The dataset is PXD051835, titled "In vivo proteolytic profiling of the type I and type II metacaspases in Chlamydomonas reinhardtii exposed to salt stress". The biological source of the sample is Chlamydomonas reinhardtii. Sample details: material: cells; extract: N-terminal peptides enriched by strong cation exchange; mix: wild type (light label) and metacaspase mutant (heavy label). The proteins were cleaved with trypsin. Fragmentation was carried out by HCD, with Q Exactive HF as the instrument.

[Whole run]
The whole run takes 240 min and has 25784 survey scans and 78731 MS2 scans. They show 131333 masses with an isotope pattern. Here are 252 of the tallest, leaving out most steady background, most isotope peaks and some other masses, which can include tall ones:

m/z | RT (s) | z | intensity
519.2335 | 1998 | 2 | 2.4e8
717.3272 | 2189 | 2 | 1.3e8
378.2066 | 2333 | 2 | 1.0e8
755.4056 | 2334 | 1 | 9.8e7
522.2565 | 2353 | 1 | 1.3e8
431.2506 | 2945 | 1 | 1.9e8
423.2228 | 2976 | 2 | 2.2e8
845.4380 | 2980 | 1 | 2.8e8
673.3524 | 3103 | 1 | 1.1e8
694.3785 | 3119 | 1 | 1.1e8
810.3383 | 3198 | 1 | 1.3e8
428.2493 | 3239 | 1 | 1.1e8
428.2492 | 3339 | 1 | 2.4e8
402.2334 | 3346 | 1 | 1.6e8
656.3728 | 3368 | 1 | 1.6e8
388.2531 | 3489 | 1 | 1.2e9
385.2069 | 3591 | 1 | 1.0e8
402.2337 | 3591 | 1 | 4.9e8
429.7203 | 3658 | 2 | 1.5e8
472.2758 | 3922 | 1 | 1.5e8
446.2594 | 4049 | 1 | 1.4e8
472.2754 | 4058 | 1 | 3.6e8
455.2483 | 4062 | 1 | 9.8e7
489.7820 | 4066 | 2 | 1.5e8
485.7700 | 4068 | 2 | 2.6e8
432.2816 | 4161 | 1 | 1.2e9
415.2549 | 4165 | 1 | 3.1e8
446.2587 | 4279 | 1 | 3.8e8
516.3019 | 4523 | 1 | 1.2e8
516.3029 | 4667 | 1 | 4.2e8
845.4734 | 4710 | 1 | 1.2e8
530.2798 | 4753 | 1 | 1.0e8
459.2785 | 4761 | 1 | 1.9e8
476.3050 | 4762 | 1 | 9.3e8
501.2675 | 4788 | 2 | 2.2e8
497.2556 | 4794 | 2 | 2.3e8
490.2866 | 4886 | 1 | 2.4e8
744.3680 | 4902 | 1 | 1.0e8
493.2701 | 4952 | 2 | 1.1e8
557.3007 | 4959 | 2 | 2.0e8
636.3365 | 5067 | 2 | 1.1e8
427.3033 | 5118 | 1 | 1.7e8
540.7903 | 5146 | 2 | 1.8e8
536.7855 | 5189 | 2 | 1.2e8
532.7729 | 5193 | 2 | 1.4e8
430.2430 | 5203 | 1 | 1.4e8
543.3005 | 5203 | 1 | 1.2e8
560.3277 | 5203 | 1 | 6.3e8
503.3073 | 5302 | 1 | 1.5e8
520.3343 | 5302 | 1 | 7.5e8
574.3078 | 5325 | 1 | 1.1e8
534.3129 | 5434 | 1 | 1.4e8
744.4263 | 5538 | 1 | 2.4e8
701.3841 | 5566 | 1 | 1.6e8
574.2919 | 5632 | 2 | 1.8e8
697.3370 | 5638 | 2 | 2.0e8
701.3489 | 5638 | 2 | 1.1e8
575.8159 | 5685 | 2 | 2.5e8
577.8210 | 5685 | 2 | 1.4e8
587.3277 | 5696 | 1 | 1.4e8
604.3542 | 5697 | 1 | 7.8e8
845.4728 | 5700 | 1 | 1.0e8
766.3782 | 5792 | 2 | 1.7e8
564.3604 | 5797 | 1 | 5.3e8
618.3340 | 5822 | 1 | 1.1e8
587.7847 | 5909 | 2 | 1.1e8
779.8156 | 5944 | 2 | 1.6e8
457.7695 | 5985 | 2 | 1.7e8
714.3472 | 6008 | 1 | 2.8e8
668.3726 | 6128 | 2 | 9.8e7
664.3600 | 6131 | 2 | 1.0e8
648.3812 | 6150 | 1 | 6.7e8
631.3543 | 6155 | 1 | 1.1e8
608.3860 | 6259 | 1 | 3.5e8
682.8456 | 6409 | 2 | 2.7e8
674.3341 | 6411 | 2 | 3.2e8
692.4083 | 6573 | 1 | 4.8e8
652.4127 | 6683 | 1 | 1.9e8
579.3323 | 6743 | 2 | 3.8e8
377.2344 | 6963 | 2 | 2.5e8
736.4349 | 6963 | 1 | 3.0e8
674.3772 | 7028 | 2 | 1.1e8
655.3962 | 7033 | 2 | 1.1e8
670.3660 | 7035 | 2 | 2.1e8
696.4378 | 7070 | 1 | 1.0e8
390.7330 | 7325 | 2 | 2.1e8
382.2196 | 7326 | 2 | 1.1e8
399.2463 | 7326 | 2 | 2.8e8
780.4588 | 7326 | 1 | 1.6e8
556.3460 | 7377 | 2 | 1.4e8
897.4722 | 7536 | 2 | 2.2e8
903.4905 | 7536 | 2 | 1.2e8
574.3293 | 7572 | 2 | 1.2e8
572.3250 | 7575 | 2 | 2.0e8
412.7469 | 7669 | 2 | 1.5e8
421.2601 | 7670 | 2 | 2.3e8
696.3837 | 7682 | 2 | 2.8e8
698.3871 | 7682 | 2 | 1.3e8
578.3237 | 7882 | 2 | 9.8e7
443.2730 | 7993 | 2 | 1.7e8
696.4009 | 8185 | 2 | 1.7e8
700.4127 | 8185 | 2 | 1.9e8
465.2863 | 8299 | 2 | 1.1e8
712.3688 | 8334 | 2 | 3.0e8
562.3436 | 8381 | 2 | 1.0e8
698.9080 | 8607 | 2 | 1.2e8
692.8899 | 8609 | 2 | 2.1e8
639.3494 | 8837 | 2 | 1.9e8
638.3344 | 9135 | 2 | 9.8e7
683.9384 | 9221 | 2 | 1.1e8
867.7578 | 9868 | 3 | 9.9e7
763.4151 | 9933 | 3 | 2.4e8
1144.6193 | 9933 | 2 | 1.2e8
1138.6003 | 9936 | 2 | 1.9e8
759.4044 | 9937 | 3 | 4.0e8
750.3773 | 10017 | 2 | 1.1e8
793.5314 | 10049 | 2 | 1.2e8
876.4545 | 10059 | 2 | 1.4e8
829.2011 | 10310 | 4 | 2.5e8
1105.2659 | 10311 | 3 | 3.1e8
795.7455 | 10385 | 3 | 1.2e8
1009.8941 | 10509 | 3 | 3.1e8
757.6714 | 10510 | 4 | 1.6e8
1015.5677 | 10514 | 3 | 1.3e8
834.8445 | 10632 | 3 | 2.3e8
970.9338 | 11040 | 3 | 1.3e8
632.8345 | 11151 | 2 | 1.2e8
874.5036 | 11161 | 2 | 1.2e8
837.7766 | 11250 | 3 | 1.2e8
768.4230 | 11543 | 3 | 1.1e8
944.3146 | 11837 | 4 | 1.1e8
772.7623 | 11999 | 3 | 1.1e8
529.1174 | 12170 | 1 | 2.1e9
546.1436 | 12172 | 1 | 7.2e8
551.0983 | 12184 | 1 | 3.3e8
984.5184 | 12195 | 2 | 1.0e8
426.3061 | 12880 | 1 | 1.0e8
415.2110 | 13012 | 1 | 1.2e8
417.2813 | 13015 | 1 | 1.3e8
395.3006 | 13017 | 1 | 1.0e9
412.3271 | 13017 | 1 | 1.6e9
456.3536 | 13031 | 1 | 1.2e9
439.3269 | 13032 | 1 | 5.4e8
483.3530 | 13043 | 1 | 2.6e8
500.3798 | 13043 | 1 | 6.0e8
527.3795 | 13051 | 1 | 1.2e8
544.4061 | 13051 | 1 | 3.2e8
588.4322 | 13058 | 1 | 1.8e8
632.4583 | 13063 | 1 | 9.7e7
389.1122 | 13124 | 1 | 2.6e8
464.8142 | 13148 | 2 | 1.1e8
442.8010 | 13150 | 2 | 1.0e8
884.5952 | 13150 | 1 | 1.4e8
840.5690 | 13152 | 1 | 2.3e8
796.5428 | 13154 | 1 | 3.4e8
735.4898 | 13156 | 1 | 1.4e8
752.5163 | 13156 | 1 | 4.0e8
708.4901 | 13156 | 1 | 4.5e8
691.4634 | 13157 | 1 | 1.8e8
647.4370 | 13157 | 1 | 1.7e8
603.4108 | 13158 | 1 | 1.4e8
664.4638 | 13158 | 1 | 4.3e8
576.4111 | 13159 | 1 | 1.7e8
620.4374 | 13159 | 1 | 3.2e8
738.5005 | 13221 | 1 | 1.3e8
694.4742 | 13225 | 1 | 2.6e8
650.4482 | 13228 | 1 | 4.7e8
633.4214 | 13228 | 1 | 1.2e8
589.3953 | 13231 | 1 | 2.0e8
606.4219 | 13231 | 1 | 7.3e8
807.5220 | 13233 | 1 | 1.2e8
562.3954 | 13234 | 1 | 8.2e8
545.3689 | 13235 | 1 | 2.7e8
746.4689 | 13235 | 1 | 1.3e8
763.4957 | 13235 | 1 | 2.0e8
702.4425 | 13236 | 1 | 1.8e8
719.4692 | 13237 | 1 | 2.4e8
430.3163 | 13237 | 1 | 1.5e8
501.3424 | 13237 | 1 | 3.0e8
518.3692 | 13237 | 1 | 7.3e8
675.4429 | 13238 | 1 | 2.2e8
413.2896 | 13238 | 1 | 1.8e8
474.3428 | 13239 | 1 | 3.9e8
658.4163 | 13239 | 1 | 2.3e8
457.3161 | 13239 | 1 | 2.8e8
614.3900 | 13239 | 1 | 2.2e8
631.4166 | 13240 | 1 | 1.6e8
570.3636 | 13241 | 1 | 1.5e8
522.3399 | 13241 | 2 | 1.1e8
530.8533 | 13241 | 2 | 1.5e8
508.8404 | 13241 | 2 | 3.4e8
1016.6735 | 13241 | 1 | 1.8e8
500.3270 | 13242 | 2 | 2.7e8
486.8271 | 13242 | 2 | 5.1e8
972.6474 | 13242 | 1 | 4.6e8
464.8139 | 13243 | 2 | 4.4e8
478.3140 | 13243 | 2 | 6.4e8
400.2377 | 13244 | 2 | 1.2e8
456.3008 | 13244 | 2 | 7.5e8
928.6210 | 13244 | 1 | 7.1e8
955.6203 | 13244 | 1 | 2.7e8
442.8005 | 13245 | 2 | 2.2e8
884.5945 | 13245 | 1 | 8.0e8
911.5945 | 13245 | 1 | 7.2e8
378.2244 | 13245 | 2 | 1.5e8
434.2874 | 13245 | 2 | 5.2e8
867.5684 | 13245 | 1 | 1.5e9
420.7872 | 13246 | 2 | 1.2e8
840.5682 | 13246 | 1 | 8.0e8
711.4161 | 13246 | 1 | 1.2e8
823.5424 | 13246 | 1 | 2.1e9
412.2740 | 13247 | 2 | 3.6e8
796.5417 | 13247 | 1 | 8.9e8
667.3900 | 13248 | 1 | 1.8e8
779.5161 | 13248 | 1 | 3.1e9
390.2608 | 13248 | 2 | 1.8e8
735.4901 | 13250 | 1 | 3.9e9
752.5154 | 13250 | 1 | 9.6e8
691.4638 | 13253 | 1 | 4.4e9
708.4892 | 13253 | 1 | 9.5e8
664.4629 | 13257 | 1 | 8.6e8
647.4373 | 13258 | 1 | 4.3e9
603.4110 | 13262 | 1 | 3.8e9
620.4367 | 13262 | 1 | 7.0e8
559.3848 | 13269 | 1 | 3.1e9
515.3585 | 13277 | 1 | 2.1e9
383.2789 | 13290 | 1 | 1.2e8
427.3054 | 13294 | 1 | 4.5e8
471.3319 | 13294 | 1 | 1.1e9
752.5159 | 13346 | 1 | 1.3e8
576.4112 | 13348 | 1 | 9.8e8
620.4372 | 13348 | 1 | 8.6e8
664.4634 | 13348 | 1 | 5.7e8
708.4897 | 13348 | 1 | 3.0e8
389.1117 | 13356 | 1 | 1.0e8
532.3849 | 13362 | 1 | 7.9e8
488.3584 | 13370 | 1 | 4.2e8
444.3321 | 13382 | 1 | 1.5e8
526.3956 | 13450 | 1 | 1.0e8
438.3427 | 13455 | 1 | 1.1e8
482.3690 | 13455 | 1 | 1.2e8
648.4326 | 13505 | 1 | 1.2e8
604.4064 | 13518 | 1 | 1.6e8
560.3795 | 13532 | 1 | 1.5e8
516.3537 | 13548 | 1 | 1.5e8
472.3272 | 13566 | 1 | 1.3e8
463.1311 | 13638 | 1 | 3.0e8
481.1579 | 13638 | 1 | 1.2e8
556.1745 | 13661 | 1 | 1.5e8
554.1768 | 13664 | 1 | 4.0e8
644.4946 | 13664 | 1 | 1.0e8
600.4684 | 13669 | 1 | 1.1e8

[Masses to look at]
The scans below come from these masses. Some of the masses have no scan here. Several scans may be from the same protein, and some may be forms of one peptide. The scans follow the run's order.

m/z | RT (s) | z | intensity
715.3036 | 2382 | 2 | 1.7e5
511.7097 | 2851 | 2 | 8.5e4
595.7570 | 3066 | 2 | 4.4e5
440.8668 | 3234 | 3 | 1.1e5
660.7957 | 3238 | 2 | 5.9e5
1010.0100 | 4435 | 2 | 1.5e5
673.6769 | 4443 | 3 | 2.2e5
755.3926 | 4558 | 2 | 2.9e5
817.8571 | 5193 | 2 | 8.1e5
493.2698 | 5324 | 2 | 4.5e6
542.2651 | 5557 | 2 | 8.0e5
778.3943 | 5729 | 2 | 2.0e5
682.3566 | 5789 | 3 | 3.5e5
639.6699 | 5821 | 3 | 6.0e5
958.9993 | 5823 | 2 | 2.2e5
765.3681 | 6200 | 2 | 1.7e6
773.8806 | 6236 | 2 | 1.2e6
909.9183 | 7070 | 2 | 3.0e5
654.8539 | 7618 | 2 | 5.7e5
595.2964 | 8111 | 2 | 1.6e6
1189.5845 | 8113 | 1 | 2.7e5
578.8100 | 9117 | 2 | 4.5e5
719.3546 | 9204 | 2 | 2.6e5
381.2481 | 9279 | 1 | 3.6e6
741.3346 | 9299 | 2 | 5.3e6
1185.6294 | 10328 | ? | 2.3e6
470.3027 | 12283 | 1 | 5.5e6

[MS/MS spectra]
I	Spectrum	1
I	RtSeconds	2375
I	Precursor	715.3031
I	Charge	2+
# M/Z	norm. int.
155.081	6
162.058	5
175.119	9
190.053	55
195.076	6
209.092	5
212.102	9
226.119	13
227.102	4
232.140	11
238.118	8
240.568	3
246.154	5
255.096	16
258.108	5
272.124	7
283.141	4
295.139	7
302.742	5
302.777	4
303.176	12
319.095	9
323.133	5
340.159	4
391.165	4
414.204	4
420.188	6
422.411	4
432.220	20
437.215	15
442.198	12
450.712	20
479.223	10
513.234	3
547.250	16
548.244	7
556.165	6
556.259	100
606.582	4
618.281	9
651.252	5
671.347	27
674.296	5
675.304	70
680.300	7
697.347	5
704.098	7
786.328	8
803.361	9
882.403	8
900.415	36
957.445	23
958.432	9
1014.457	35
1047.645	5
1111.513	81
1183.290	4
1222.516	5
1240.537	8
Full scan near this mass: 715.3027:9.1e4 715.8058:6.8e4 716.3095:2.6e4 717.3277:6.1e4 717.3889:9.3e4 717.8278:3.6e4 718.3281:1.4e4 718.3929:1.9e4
Peptide matches:
1. (ac)-M(ox)EPGGPQGADEAGR [0.99]
From: Uncharacterized protein (CHLRE_06g295600v5, A0A2K3DQK0)
Ions assigned:
internal PG 155.08
a1 162.06
y1 175.12
b1 190.05
internal EP-18 209.09
internal PGG 212.10
internal PQ 226.12
internal EP 227.10
y2 232.14
b2-64 255.10
internal EAG 258.11
internal GPQ 283.14
y3 303.18
b2 319.10
internal GGPQ 340.16
y4-18 414.20
y4 432.22
internal PGGPQ 437.22
y9-17(2+) 442.20
y9(2+) 450.71
y10(2+) 479.22
y5 547.25
y12(2+) 556.26
y6 618.28
y7 675.30
y8-17 786.33
y8 803.36
y9-18 882.40
y9 900.42
y10 957.45
y11 1014.46
y12 1111.51

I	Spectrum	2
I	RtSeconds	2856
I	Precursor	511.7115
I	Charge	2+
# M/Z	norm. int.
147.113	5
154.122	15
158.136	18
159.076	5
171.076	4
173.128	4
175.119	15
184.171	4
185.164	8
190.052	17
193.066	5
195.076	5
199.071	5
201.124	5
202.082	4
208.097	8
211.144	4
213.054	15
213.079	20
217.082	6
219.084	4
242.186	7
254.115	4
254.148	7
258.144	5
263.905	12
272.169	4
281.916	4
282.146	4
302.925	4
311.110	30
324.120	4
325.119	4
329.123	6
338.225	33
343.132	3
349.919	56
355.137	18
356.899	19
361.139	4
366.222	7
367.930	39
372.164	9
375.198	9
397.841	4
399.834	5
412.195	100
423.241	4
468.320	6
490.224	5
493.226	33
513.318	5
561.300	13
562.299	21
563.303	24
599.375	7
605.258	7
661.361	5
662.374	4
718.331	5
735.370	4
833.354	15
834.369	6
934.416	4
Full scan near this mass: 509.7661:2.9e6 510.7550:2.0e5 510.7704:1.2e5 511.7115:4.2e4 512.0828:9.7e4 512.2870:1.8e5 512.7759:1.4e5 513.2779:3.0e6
Peptide matches:
1. (ac)-M(ox)DLDDAER [0.90]
From: DUF726 domain-containing protein (CHLRE_16g686050v5, A0A2K3CUQ1)
Ions assigned:
y1 175.12
b1 190.05
y3 375.20
y4 490.22
y5 605.26
y6 718.33
y7 833.35

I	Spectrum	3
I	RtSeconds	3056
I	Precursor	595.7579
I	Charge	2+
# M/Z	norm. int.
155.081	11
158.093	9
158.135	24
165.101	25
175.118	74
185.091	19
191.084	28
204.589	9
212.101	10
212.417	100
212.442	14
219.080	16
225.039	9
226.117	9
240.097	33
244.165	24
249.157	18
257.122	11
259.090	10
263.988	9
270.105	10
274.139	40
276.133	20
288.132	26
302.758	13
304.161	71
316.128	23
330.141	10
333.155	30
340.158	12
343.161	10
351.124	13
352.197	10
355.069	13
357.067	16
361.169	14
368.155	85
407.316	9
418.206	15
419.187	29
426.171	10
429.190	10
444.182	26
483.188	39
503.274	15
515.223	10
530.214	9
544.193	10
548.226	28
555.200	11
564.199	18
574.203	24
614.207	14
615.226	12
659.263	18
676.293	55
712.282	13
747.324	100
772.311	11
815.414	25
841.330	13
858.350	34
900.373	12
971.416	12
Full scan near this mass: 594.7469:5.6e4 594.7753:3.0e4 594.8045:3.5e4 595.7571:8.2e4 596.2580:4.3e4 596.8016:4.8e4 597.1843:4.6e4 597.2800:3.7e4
Peptide matches:
1. (pyro)-QGFQAQEDER [0.99]
From: Folate receptor-like domain-containing protein (CHLRE_06g258000v5, A0A2K3DMJ0)
Ions assigned:
y1-17 158.09
y1 175.12
a3 288.13
y2 304.16
b3 316.13
internal GFQ 333.16
y3 419.19
b4-18 426.17
y7-18(2+) 429.19
b4 444.18
b5 515.22
y4-18 530.21
y4 548.23
y5-17 659.26
y5 676.29
y6 747.32
y7-17 858.35

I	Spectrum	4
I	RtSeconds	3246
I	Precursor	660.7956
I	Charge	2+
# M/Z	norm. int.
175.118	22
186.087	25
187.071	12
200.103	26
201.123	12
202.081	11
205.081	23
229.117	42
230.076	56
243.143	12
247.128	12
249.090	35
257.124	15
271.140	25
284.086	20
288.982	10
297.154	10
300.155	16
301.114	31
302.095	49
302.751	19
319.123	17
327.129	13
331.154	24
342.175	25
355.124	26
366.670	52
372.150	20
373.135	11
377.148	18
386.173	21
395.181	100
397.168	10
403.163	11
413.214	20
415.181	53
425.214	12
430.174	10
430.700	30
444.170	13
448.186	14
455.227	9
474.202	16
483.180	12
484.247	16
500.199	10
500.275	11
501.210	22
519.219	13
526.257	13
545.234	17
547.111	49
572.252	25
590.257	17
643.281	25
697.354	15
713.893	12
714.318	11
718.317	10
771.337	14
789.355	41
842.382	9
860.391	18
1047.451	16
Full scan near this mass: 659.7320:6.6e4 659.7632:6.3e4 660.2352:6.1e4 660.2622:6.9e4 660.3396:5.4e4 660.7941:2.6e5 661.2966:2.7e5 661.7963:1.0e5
Peptide matches:
1. M(ox)TGAAAAAAGAAANDA [0.99]
From: Uncharacterized protein (CHLRE_13g573550v5, A0A2K3CZZ3)
Ions assigned:
y2-18 187.07
internal GAA 200.10
y2 205.08
b2 249.09
internal AAN 257.12
internal GAAA 271.14
y3-18 301.11
y3-17 302.10
y3 319.12
y4-18 372.15
y4-17 373.14
b4 377.15
b5-18 430.17
y5-17 444.17
b5 448.19
b6-64 455.23
b6-18 501.21
b6 519.22
b7-64 526.26
b7-18 572.25
b7 590.26
b8-18 643.28
b9-18 714.32
b10-18 771.34
b10 789.36
b11-18 842.38
b11 860.39

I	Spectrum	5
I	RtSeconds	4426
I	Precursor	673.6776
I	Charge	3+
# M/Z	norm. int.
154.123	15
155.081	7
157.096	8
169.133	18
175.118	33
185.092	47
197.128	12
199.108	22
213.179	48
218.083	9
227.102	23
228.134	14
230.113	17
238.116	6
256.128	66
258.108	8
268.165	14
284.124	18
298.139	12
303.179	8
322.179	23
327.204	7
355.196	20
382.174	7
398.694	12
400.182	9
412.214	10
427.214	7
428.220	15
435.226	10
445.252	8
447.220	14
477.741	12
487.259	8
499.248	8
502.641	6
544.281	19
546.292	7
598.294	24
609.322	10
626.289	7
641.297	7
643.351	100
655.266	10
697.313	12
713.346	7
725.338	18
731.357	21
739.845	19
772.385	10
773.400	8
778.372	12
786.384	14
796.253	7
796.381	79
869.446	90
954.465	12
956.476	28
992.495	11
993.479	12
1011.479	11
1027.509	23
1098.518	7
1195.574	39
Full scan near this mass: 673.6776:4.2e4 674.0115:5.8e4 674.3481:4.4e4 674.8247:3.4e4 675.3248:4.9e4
Peptide matches:
1. VPSGSAPEAPVASPEPTAAQR [0.99]
From: Glucose-6-phosphate isomerase (CHLRE_03g175400v5, A8IE23)
Ions assigned:
internal PS-28 157.10
a2 169.13
y1 175.12
internal PS 185.09
b2 197.13
internal PT 199.11
internal PE 227.10
internal SAP-18 238.12
internal SAP 256.13
internal APV 268.17
internal APE 298.14
y2 303.18
y6(2+) 322.18
internal PVAS 355.20
internal PSGSA 400.18
b5 428.22
y8(2+) 435.23
y4 445.25
b6 499.25
y5 546.29
y6 643.35
b8 725.34
y7 772.39
b9-18 778.37
b9 796.38
y8 869.45
y9 956.48
b11 992.50
y10 1027.51

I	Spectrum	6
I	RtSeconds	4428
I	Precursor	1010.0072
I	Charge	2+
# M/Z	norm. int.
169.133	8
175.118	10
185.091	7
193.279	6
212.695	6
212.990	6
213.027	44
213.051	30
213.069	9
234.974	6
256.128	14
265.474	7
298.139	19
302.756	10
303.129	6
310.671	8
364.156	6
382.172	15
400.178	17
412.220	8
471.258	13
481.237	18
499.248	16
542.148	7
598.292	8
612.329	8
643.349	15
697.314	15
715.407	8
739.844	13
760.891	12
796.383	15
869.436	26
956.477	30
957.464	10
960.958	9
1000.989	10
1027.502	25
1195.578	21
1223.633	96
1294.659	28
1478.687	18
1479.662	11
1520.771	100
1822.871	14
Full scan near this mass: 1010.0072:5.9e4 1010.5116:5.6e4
Same neutral mass as scan 5, in a different charge state and at about the same time. Shared peaks include that scan's b6, b9, y1, y6, y8, y9 and y10.
Peptide matches:
1. VPSGSAPEAPVASPEPTAAQR [0.90]
From: Glucose-6-phosphate isomerase (CHLRE_03g175400v5, A8IE23)
Ions assigned:
a2 169.13
y1 175.12
internal PS 185.09
internal SAP 256.13
internal APE 298.14
internal SGSA 303.13
internal PSGSA 400.18
b6-18 481.24
b6 499.25
y12(2+) 612.33
y6 643.35
y15(2+) 760.89
b9 796.38
y8 869.44
y9 956.48
precursor-18(2+) 1000.99
y10 1027.50
y12 1223.63
y13 1294.66
y15 1520.77
y19 1822.87

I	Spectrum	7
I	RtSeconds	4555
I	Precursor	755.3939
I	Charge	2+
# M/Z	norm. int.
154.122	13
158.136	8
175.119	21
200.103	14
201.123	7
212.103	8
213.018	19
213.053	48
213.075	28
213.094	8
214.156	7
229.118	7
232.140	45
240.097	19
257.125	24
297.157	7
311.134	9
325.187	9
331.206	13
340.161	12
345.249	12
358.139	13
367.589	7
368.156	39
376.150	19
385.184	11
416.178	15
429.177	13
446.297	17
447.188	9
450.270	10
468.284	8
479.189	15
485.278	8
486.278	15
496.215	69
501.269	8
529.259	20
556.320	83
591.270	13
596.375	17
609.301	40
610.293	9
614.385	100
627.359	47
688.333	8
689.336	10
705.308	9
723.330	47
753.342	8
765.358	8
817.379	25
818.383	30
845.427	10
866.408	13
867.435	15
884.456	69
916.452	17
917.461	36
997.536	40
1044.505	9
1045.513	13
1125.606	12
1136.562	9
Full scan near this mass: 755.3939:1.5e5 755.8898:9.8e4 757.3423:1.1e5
Peptide matches:
1. QGAQQLQEAPQVGR [0.99]
From: CRAL-TRIO domain-containing protein (CHLRE_02g141950v5, A0A2K3E494)
Ions assigned:
y1 175.12
internal AQ 200.10
y2 232.14
b3-17 240.10
b3 257.13
internal APQ 297.16
internal PQV 325.19
y3 331.21
b4-17 368.16
b4 385.18
b5-17 496.22
y5 556.32
b6-17 609.30
y6 627.36
b8-17 866.41
y8-17 867.44
y8 884.46
y9 997.54
y10 1125.61
Probably co-isolated: QYTAQVEQDAQAR [z=2] - y6 688.33, y7 817.38, y8 916.45, y9 1044.51

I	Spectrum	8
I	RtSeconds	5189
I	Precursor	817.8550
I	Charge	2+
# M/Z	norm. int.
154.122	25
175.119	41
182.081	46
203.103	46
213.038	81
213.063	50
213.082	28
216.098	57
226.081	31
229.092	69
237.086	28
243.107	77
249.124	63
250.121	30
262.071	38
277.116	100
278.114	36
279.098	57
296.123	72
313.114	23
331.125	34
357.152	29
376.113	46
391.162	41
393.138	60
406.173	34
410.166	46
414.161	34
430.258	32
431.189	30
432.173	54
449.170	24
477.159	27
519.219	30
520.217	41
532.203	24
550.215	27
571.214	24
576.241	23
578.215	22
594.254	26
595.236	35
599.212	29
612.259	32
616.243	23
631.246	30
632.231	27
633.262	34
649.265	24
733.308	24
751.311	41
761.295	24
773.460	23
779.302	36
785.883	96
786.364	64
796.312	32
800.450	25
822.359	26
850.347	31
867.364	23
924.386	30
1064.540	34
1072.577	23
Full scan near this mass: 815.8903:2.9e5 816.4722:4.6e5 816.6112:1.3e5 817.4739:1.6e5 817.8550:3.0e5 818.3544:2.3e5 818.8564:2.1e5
Peptide matches:
1. FENQNYAGVTTNNY [0.99]
From: Photosystem I reaction center subunit IV, chloroplastic (PSAE, P12352)
Ions assigned:
y1 182.08
a2 249.12
b2 277.12
y2-18 278.11
y2-17 279.10
y2 296.12
internal NQN 357.15
b3 391.16
y3-17 393.14
internal QNY 406.17
y3 410.17
internal TTNN 431.19
b4 519.22
internal NQNY 520.22
y5-18 594.25
y5-17 595.24
y5 612.26
b5-17 616.24
b5 633.26
b6-17 779.30
b6 796.31
y8-17 822.36
b7-17 850.35
b7 867.36
b8 924.39

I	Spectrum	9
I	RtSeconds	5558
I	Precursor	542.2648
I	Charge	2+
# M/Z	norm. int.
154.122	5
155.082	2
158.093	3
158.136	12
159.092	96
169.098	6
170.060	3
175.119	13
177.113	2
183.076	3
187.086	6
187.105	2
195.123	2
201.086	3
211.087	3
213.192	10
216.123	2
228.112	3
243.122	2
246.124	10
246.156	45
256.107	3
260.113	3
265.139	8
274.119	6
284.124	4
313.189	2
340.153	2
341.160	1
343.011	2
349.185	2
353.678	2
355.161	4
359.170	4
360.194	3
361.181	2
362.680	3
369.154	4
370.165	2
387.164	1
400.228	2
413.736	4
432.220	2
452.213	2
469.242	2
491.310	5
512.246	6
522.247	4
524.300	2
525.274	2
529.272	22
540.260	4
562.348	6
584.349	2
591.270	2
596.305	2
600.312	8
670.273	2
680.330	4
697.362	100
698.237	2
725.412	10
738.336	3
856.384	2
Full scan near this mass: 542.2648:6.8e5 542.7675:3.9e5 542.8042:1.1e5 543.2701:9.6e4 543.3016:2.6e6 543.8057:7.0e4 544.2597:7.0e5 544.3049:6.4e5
Peptide matches:
1. (ac)-ASWPAPADAR [0.99]
From: Uncharacterized protein (CHLRE_16g653650v5, A0A2K3CT17)
Ions assigned:
y1-17 158.09
immonium W 159.09
internal PA 169.10
y1 175.12
b2-18 183.08
b2 201.09
internal SW-28 246.12
y2 246.16
internal SW-18 256.11
y5(2+) 265.14
internal SW 274.12
internal PAD 284.12
y7(2+) 349.19
internal APAD 355.16
a3 359.17
y3 361.18
b3-18 369.15
b3 387.16
y4 432.22
internal PAPAD 452.21
y5-17 512.25
y5 529.27
y6 600.31
y7-17 680.33
y7 697.36

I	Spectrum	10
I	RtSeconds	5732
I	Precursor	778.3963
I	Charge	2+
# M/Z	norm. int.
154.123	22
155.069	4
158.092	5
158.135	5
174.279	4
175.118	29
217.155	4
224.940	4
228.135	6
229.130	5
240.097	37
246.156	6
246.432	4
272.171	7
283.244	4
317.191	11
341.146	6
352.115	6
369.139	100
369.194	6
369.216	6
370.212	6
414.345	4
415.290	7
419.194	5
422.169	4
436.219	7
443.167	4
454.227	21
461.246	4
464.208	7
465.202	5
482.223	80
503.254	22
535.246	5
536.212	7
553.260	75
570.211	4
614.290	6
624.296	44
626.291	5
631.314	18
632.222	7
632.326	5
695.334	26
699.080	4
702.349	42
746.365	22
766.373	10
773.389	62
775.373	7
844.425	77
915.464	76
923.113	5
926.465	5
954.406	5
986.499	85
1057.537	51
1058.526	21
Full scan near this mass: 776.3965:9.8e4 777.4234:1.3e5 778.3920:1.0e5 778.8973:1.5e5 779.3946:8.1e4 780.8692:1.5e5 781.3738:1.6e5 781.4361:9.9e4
Peptide matches:
1. QQELAAAAAAQGEAAR [0.99]
From: UBX domain-containing protein (CHLRE_04g230830v5, A0A2K3DUY4)
Ions assigned:
y1-17 158.09
y1 175.12
a2 229.13
b2-17 240.10
y2 246.16
y3 317.19
b3-17 369.14
b4-17 482.22
y5 503.25
b5-17 553.26
y6-17 614.29
b6-17 624.30
y6 631.31
b7-17 695.33
y7 702.35
b8-17 766.37
y8 773.39
y9 844.43
y10 915.46
y11 986.50
y12 1057.54

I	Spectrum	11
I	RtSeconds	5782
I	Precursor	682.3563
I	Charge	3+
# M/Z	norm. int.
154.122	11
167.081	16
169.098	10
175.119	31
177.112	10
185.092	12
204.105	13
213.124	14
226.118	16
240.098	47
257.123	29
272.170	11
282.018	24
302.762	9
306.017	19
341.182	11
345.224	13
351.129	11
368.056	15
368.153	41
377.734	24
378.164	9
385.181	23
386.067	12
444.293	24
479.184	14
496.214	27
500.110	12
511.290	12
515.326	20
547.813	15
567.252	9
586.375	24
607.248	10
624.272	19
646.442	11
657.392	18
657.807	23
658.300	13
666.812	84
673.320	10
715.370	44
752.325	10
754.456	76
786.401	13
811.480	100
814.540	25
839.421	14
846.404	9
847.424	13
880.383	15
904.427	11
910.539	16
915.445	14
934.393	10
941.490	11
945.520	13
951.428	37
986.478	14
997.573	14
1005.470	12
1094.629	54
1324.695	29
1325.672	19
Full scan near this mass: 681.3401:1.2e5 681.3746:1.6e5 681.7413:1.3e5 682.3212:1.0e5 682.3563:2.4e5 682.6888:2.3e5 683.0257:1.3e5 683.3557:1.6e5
Peptide matches:
1. (pyro)-QQQQQQQAPSVGPAAAAVVR [0.99]
From: Protein kinase domain-containing protein (CHLRE_01g017750v5, A0A2K3E5X3)
Ions assigned:
internal PS-18 167.08
internal AP 169.10
y1 175.12
internal PS 185.09
internal GPA 226.12
b2 240.10
internal QQ 257.12
internal PSVG 341.18
b3-17 351.13
b3 368.15
y8(2+) 377.73
internal QQQ 385.18
y4 444.29
b4-17 479.18
b4 496.21
y5 515.33
y12(2+) 547.81
y6 586.38
b5-17 607.25
b5 624.27
y7 657.39
b6 752.33
y8 754.46
y9 811.48
b7 880.38
y10 910.54
b8-17 934.39
b8 951.43
y11 997.57
y12 1094.63

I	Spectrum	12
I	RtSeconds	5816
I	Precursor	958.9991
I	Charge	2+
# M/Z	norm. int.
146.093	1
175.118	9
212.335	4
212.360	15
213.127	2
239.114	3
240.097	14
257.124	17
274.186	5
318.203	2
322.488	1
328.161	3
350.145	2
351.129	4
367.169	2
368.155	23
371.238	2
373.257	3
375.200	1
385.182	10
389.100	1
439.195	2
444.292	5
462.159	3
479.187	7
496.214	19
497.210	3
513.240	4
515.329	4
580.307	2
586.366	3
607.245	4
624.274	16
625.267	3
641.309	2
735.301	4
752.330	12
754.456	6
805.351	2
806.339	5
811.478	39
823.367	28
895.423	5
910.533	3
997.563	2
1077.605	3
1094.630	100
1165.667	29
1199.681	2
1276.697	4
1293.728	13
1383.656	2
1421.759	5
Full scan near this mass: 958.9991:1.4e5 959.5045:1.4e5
Against scan 11, the neutral mass is about 128.06 Da lighter. Shared peaks include scan 11's b6, y1, y4, y5, y6, y8, y9 and y12. Moved by the same mass: that scan's b8 to 823.37 (b7 here).
Peptide matches:
1. (pyro)-QQQQQQAPSVGPAAAAVVR [0.99]
From: Protein kinase domain-containing protein (CHLRE_01g017750v5, A0A2K3E5X3)
Ions assigned:
y1 175.12
b2 240.10
internal QQ 257.12
y2 274.19
internal QQA 328.16
b3-18 350.15
b3-17 351.13
b3 368.16
y3 373.26
internal QQQ 385.18
y4 444.29
b4-17 479.19
b4 496.21
internal QQQQ 513.24
y5 515.33
y6 586.37
b5-17 607.25
b5 624.27
b6-17 735.30
b6 752.33
y8 754.46
b7-18 805.35
b7-17 806.34
y9 811.48
b7 823.37
y12-17 1077.61
y12 1094.63
y13 1165.67
y14-17 1276.70
y14 1293.73

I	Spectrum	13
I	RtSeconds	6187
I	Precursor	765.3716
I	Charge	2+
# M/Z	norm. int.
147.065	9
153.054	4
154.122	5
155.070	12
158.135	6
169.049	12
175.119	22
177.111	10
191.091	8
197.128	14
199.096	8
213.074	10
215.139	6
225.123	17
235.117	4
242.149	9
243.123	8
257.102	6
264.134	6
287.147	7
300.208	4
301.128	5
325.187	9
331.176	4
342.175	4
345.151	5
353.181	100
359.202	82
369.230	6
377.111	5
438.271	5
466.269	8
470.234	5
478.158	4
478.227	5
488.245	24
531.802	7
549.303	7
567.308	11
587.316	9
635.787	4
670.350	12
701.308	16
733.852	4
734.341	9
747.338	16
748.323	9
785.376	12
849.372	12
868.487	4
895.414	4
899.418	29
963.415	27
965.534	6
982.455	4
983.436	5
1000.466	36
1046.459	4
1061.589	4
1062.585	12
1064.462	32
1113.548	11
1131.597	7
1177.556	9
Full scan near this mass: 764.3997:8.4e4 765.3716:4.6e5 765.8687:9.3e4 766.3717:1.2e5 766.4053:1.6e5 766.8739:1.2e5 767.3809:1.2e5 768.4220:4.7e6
Peptide matches:
1. (pyro)-QLQLTNDM(ox)VEPSR [0.99]
From: 3-ketoacyl-CoA synthase (CHLRE_17g722150v5, A0A2K3CQF4)
Ions assigned:
y1 175.12
a2 197.13
internal LT 215.14
b2 225.12
internal LQ 242.15
a3 325.19
y3-17 342.18
b3 353.18
y3 359.20
internal NDM(ox) 377.11
a4 438.27
b4 466.27
y4-18 470.23
internal TNDM(ox) 478.16
y4 488.25
b5-18 549.30
b5 567.31
y5 587.32
y6-64 670.35
y6 734.34
y7-64 785.38
y7 849.37
y8-64 899.42
y8 963.42
y9-64 1000.47
y9-18 1046.46
y9 1064.46
y10-64 1113.55
y10 1177.56

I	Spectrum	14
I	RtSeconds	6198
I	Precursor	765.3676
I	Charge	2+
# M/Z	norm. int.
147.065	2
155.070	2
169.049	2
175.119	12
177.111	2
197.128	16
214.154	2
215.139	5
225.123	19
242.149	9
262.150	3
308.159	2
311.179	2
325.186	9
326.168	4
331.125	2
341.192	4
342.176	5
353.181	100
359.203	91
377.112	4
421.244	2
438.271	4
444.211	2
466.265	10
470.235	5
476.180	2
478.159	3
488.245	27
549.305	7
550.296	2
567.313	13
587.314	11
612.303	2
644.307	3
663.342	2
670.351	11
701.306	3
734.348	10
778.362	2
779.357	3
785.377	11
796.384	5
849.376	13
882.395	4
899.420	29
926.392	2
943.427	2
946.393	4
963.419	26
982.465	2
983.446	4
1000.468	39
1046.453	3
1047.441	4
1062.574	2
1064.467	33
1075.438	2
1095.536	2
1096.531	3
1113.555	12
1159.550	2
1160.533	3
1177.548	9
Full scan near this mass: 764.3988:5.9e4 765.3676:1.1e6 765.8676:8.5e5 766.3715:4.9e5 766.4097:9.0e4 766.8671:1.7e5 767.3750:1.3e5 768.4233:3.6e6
Same precursor as scan 13 and at about the same time. Recurring here: scan 13's y3, y4, y5, y6, y7, y8, y9 and y10.
Peptide matches:
1. (pyro)-QLQLTNDM(ox)VEPSR [0.99]
From: 3-ketoacyl-CoA synthase (CHLRE_17g722150v5, A0A2K3CQF4)
Ions assigned:
y1 175.12
a2 197.13
internal LQ-28 214.15
internal LT 215.14
b2 225.12
internal LQ 242.15
y2 262.15
internal VEP-18 308.16
a3 325.19
internal VEP 326.17
internal TND 331.13
y3-18 341.19
y3-17 342.18
b3 353.18
y3 359.20
internal NDM(ox) 377.11
a4 438.27
internal LTND 444.21
b4 466.27
y4-18 470.24
internal NDM(ox)V 476.18
internal TNDM(ox) 478.16
y4 488.25
b5-18 549.31
b5 567.31
y5 587.31
y11-18(2+) 644.31
b6-18 663.34
y6-64 670.35
y6 734.35
b7-17 779.36
y7-64 785.38
b7 796.38
y7 849.38
y8-64 899.42
b8-17 926.39
y8-17 946.39
y8 963.42
y9-64 1000.47
y9-18 1046.45
y9-17 1047.44
y9 1064.47
y10-64 1113.56
y10-18 1159.55
y10-17 1160.53
y10 1177.55

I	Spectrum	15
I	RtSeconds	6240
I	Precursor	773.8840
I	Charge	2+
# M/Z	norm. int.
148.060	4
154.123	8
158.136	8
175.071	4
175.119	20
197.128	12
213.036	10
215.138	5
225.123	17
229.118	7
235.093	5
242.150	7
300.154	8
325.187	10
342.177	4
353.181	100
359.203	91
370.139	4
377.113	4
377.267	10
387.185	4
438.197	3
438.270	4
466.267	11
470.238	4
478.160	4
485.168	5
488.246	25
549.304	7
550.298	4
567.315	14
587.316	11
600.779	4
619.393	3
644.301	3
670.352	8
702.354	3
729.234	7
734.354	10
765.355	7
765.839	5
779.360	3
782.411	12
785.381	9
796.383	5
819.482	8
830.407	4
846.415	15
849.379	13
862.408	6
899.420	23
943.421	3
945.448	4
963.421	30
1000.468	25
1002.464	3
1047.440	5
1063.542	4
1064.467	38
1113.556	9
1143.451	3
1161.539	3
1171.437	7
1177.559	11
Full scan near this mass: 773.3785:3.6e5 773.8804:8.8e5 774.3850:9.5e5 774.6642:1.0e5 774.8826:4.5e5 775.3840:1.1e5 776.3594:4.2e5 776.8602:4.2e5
Relative to scan 13, this peptide measures about 17.02 Da heavier. The peaks in common include that scan's y3, y4, y5, y6, y7, y8, y9 and y10. Shifted by that mass: that scan's b2 to 242.15.
Peptide matches:
1. QLQLTNDM(ox)VEPSR [0.99]
From: 3-ketoacyl-CoA synthase (CHLRE_17g722150v5, A0A2K3CQF4)
Ions assigned:
y1 175.12
internal LT-18 197.13
internal LT 215.14
b2-17 225.12
internal VE 229.12
b2 242.15
y3-17 342.18
b3-17 353.18
y3 359.20
internal NDM(ox) 377.11
b4-17 466.27
y4-18 470.24
internal TNDM(ox) 478.16
y4 488.25
b5-17 567.32
y5 587.32
y11-18(2+) 644.30
y6-64 670.35
y6 734.35
y7-64 785.38
b7-17 796.38
y7 849.38
y8-64 899.42
b8-17 943.42
y8 963.42
y9-64 1000.47
y9-17 1047.44
y9 1064.47
y10-64 1113.56
y10 1177.56

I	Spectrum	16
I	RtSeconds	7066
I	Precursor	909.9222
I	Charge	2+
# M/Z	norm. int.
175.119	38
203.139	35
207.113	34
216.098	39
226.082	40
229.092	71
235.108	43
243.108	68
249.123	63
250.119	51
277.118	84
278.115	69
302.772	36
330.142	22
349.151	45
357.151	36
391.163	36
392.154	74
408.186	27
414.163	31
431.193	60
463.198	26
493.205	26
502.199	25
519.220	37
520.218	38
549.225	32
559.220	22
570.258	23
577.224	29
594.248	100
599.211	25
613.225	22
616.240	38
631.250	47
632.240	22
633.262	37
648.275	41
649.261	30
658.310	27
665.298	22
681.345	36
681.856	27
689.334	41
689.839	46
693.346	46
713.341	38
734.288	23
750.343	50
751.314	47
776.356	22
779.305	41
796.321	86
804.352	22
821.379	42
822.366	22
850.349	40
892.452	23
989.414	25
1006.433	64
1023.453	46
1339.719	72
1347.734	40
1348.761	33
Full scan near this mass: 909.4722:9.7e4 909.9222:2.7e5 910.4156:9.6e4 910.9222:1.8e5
Against scan 8, this peptide measures about 184.13 Da heavier. The peaks in common include that scan's b2, b3, b4, b5 and b6.
Peptide matches:
1. FENQNYAGVTTNNYAL [0.90]
From: Photosystem I reaction center subunit IV, chloroplastic (PSAE, P12352)
Ions assigned:
y2 203.14
a2 249.12
b2 277.12
internal TNN 330.14
internal NYA 349.15
internal NQN 357.15
b3 391.16
internal NNY 392.15
internal TNNY 493.21
b4 519.22
internal NQNY 520.22
b5-17 616.24
b5 633.26
b6-17 779.31
b6 796.32
b9-17 1006.43
b9 1023.45

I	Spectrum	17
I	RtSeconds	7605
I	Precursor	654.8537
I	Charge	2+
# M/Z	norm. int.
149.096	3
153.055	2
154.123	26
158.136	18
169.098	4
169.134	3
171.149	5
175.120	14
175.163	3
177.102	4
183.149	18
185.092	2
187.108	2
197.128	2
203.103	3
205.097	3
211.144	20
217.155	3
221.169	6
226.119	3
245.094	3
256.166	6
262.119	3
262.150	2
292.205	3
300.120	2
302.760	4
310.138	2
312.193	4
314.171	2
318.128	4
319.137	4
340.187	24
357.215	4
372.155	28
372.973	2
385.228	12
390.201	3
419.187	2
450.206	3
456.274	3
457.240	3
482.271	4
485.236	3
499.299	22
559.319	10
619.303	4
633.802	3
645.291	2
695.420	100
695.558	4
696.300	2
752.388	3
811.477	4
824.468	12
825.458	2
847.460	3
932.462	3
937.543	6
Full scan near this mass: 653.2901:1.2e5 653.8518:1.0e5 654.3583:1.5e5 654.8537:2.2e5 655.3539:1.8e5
Peptide matches:
1. (pyro)-QYPLEPVPGAVR [0.60]
From: Uncharacterized protein (CHLRE_02g117950v5, A8JGT8), if the peptide is right
Ions assigned:
internal PV-28 169.13
y1 175.12
internal PL-28 183.15
internal PV 197.13
internal PL 211.14
internal PGA 226.12
internal PLE 340.19
b3 372.16
y5-17 482.27
b4 485.24
y5 499.30
y7 695.42
y8 824.47
y9 937.54

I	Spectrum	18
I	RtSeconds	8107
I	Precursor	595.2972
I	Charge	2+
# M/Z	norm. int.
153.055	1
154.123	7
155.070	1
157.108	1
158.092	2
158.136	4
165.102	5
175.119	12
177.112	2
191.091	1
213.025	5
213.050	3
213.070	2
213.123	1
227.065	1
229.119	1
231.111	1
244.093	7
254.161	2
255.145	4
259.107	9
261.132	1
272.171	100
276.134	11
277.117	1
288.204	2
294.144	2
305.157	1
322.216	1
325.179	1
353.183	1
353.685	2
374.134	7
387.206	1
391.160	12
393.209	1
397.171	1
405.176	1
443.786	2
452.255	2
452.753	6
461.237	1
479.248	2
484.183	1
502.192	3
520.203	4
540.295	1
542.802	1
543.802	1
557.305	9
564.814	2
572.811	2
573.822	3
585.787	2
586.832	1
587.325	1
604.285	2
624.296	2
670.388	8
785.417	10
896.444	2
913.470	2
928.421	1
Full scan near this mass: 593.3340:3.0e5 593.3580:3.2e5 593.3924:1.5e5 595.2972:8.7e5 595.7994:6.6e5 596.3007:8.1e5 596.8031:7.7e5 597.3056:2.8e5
Peptide matches:
1. (ac)-SFQDLGLDPR [0.99]
From: RNA helicase (CHLRE_12g526850v5, A0A2K3D4J1)
Ions assigned:
y1-18 157.11
y1-17 158.09
y1 175.12
internal DL 229.12
internal QD 244.09
y2-18 254.16
y2-17 255.15
b2-18 259.11
y2 272.17
internal FQ 276.13
b2 277.12
internal FQD 391.16
y7(2+) 393.21
b3 405.18
b4-18 502.19
b4 520.20
y5 557.31
y6 670.39
y7 785.42
y8-17 896.44
y8 913.47

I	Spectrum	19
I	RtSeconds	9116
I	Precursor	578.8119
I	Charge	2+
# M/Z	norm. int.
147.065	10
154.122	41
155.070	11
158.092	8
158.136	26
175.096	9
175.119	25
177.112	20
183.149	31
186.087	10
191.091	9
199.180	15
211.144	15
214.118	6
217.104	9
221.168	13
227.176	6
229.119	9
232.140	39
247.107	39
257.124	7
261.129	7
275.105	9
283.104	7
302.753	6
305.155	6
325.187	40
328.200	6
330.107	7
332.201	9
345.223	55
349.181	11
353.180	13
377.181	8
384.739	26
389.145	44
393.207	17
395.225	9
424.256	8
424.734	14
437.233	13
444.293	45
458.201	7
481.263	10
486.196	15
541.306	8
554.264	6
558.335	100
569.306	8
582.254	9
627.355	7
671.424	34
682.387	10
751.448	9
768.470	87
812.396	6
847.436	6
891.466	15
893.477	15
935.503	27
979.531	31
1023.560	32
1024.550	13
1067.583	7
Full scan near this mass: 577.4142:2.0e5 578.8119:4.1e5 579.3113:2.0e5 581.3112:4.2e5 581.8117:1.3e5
Peptide matches:
1. (pyro)-QYNPLNVLGR [0.99]
From: Methyltransferase type 11 domain-containing protein (CHLRE_06g286350v5, A0A2K3DQ49)
Ions assigned:
y1-17 158.09
y1 175.12
internal PL-28 183.15
internal PL 211.14
internal NV 214.12
y2 232.14
a2 247.11
b2 275.11
internal NPL 325.19
y3-17 328.20
y3 345.22
y7(2+) 384.74
b3 389.15
internal PLNV 424.26
y4 444.29
a4 458.20
b4 486.20
y5-17 541.31
y5 558.34
b5-17 582.25
y6 671.42
y7-17 751.45
y7 768.47
b7 812.40

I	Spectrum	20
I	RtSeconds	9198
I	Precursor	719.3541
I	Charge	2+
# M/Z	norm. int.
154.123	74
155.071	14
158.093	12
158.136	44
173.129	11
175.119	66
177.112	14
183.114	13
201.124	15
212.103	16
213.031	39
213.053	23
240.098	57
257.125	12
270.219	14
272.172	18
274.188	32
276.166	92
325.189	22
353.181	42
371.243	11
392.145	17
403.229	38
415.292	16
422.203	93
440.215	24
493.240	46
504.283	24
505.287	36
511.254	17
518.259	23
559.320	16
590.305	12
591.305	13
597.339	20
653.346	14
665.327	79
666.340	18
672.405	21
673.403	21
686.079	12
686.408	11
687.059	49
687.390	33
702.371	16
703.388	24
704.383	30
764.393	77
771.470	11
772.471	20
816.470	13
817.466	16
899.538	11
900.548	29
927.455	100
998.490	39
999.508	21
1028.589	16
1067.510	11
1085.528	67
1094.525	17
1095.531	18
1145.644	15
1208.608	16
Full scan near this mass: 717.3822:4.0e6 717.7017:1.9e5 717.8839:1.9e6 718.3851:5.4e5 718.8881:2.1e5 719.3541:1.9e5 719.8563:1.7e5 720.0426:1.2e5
Peptide matches:
1. (pyro)-QQISAYVFDEVR [0.99]
From: Band 7 domain-containing protein (CHLRE_16g690879v5, A0A2K3CW89)
Ions assigned:
y1-17 158.09
internal IS-28 173.13
y1 175.12
internal IS-18 183.11
internal IS 201.12
a2 212.10
b2 240.10
y2 274.19
a3 325.19
b3 353.18
internal FDE 392.15
y3 403.23
b4-18 422.20
b4 440.22
b5-18 493.24
b5 511.25
y4 518.26
y10-17(2+) 591.31
y5 665.33
y6 764.39
y7 927.46
y8 998.49
y9-18 1067.51
y9 1085.53

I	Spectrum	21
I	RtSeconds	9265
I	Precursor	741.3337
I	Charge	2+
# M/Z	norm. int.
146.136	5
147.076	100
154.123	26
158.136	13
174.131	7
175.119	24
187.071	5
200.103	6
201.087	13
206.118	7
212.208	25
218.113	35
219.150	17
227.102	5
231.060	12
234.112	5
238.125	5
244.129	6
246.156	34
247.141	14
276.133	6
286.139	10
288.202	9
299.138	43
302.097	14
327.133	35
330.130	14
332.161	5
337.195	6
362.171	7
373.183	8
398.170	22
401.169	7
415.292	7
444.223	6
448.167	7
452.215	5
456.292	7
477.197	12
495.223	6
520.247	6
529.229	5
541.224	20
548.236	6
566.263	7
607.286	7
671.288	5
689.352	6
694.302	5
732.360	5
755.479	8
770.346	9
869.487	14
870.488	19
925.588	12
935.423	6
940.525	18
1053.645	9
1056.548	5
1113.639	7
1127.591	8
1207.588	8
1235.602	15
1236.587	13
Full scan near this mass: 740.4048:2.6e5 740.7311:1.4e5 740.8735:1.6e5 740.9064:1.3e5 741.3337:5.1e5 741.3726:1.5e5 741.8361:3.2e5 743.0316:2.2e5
Peptide matches:
1. YYAFGSVFVDDAQ [0.99]
From: Uncharacterized protein (CHLRE_01g054850v5, A0A2K3E8A6)
Ions assigned:
y1 147.08
y2-18 200.10
y2-17 201.09
y2 218.11
internal GSV 244.13
internal AFG 276.13
a2 299.14
internal DDA 302.10
b2 327.13
internal VDD 330.13
internal FVD 362.17
b3 398.17
internal VDDA 401.17
y4 448.17
internal FVDD 477.20
y5-18 529.23
y6 694.30
b7-18 770.35
b8 935.42

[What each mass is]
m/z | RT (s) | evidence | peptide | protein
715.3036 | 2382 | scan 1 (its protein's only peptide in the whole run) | (ac)-M(ox)EPGGPQGADEAGR | Uncharacterized protein (A0A2K3DQK0) (rests on one peptide)
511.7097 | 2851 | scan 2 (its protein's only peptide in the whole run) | (ac)-M(ox)DLDDAER | DUF726 domain-containing protein (A0A2K3CUQ1) (rests on one peptide)
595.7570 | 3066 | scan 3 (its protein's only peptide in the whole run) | (pyro)-QGFQAQEDER | Folate receptor-like domain-containing protein (A0A2K3DMJ0) (rests on one peptide)
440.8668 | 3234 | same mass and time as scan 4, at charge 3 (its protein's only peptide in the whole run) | M(ox)TGAAAAAAGAAANDA | Uncharacterized protein (A0A2K3CZZ3) (rests on one peptide)
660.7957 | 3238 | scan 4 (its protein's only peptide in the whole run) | M(ox)TGAAAAAAGAAANDA | Uncharacterized protein (A0A2K3CZZ3) (rests on one peptide)
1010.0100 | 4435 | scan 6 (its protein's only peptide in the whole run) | VPSGSAPEAPVASPEPTAAQR | Glucose-6-phosphate isomerase (A8IE23) (rests on one peptide)
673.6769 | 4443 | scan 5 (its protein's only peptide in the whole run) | VPSGSAPEAPVASPEPTAAQR | Glucose-6-phosphate isomerase (A8IE23) (rests on one peptide)
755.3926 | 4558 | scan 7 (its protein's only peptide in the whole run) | QGAQQLQEAPQVGR | CRAL-TRIO domain-containing protein (A0A2K3E494) (rests on one peptide)
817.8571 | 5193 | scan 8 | FENQNYAGVTTNNY | PSAE
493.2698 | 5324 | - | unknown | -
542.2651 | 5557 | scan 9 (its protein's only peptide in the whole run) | (ac)-ASWPAPADAR | Uncharacterized protein (A0A2K3CT17) (rests on one peptide)
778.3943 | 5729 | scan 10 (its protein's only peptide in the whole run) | QQELAAAAAAQGEAAR | UBX domain-containing protein (A0A2K3DUY4) (rests on one peptide)
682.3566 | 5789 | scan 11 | (pyro)-QQQQQQQAPSVGPAAAAVVR | Protein kinase domain-containing protein (A0A2K3E5X3)
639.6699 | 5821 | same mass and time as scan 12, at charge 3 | (pyro)-QQQQQQAPSVGPAAAAVVR | Protein kinase domain-containing protein (A0A2K3E5X3)
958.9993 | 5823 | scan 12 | (pyro)-QQQQQQAPSVGPAAAAVVR | Protein kinase domain-containing protein (A0A2K3E5X3)
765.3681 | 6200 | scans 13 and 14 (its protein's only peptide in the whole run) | (pyro)-QLQLTNDM(ox)VEPSR | 3-ketoacyl-CoA synthase (A0A2K3CQF4) (rests on one peptide)
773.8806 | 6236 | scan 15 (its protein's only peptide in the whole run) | QLQLTNDM(ox)VEPSR | 3-ketoacyl-CoA synthase (A0A2K3CQF4) (rests on one peptide)
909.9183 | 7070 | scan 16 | FENQNYAGVTTNNYAL | PSAE
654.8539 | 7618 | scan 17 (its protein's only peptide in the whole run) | (pyro)-QYPLEPVPGAVR (uncertain) | Uncharacterized protein (A8JGT8), if the peptide is right (rests on one peptide)
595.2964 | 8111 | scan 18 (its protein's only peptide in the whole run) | (ac)-SFQDLGLDPR | RNA helicase (A0A2K3D4J1) (rests on one peptide)
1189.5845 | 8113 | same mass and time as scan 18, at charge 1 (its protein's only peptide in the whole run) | (ac)-SFQDLGLDPR | RNA helicase (A0A2K3D4J1) (rests on one peptide)
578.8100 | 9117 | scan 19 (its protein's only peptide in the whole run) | (pyro)-QYNPLNVLGR | Methyltransferase type 11 domain-containing protein (A0A2K3DQ49) (rests on one peptide)
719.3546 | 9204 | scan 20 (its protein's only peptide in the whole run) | (pyro)-QQISAYVFDEVR | Band 7 domain-containing protein (A0A2K3CW89) (rests on one peptide)
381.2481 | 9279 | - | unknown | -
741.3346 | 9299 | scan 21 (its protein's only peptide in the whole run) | YYAFGSVFVDDAQ | Uncharacterized protein (A0A2K3E8A6) (rests on one peptide)
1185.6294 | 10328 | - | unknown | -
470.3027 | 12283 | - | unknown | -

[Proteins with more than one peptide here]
- Scans 8 and 16: 2 peptides of Photosystem I reaction center subunit IV, chloroplastic (PSAE, P12352). These scans cover residues 75-90 of its 97 residues.
- Scans 11 and 12: 2 peptides of Protein kinase domain-containing protein (CHLRE_01g017750v5, A0A2K3E5X3). These scans cover residues 469-488 of its 947 residues.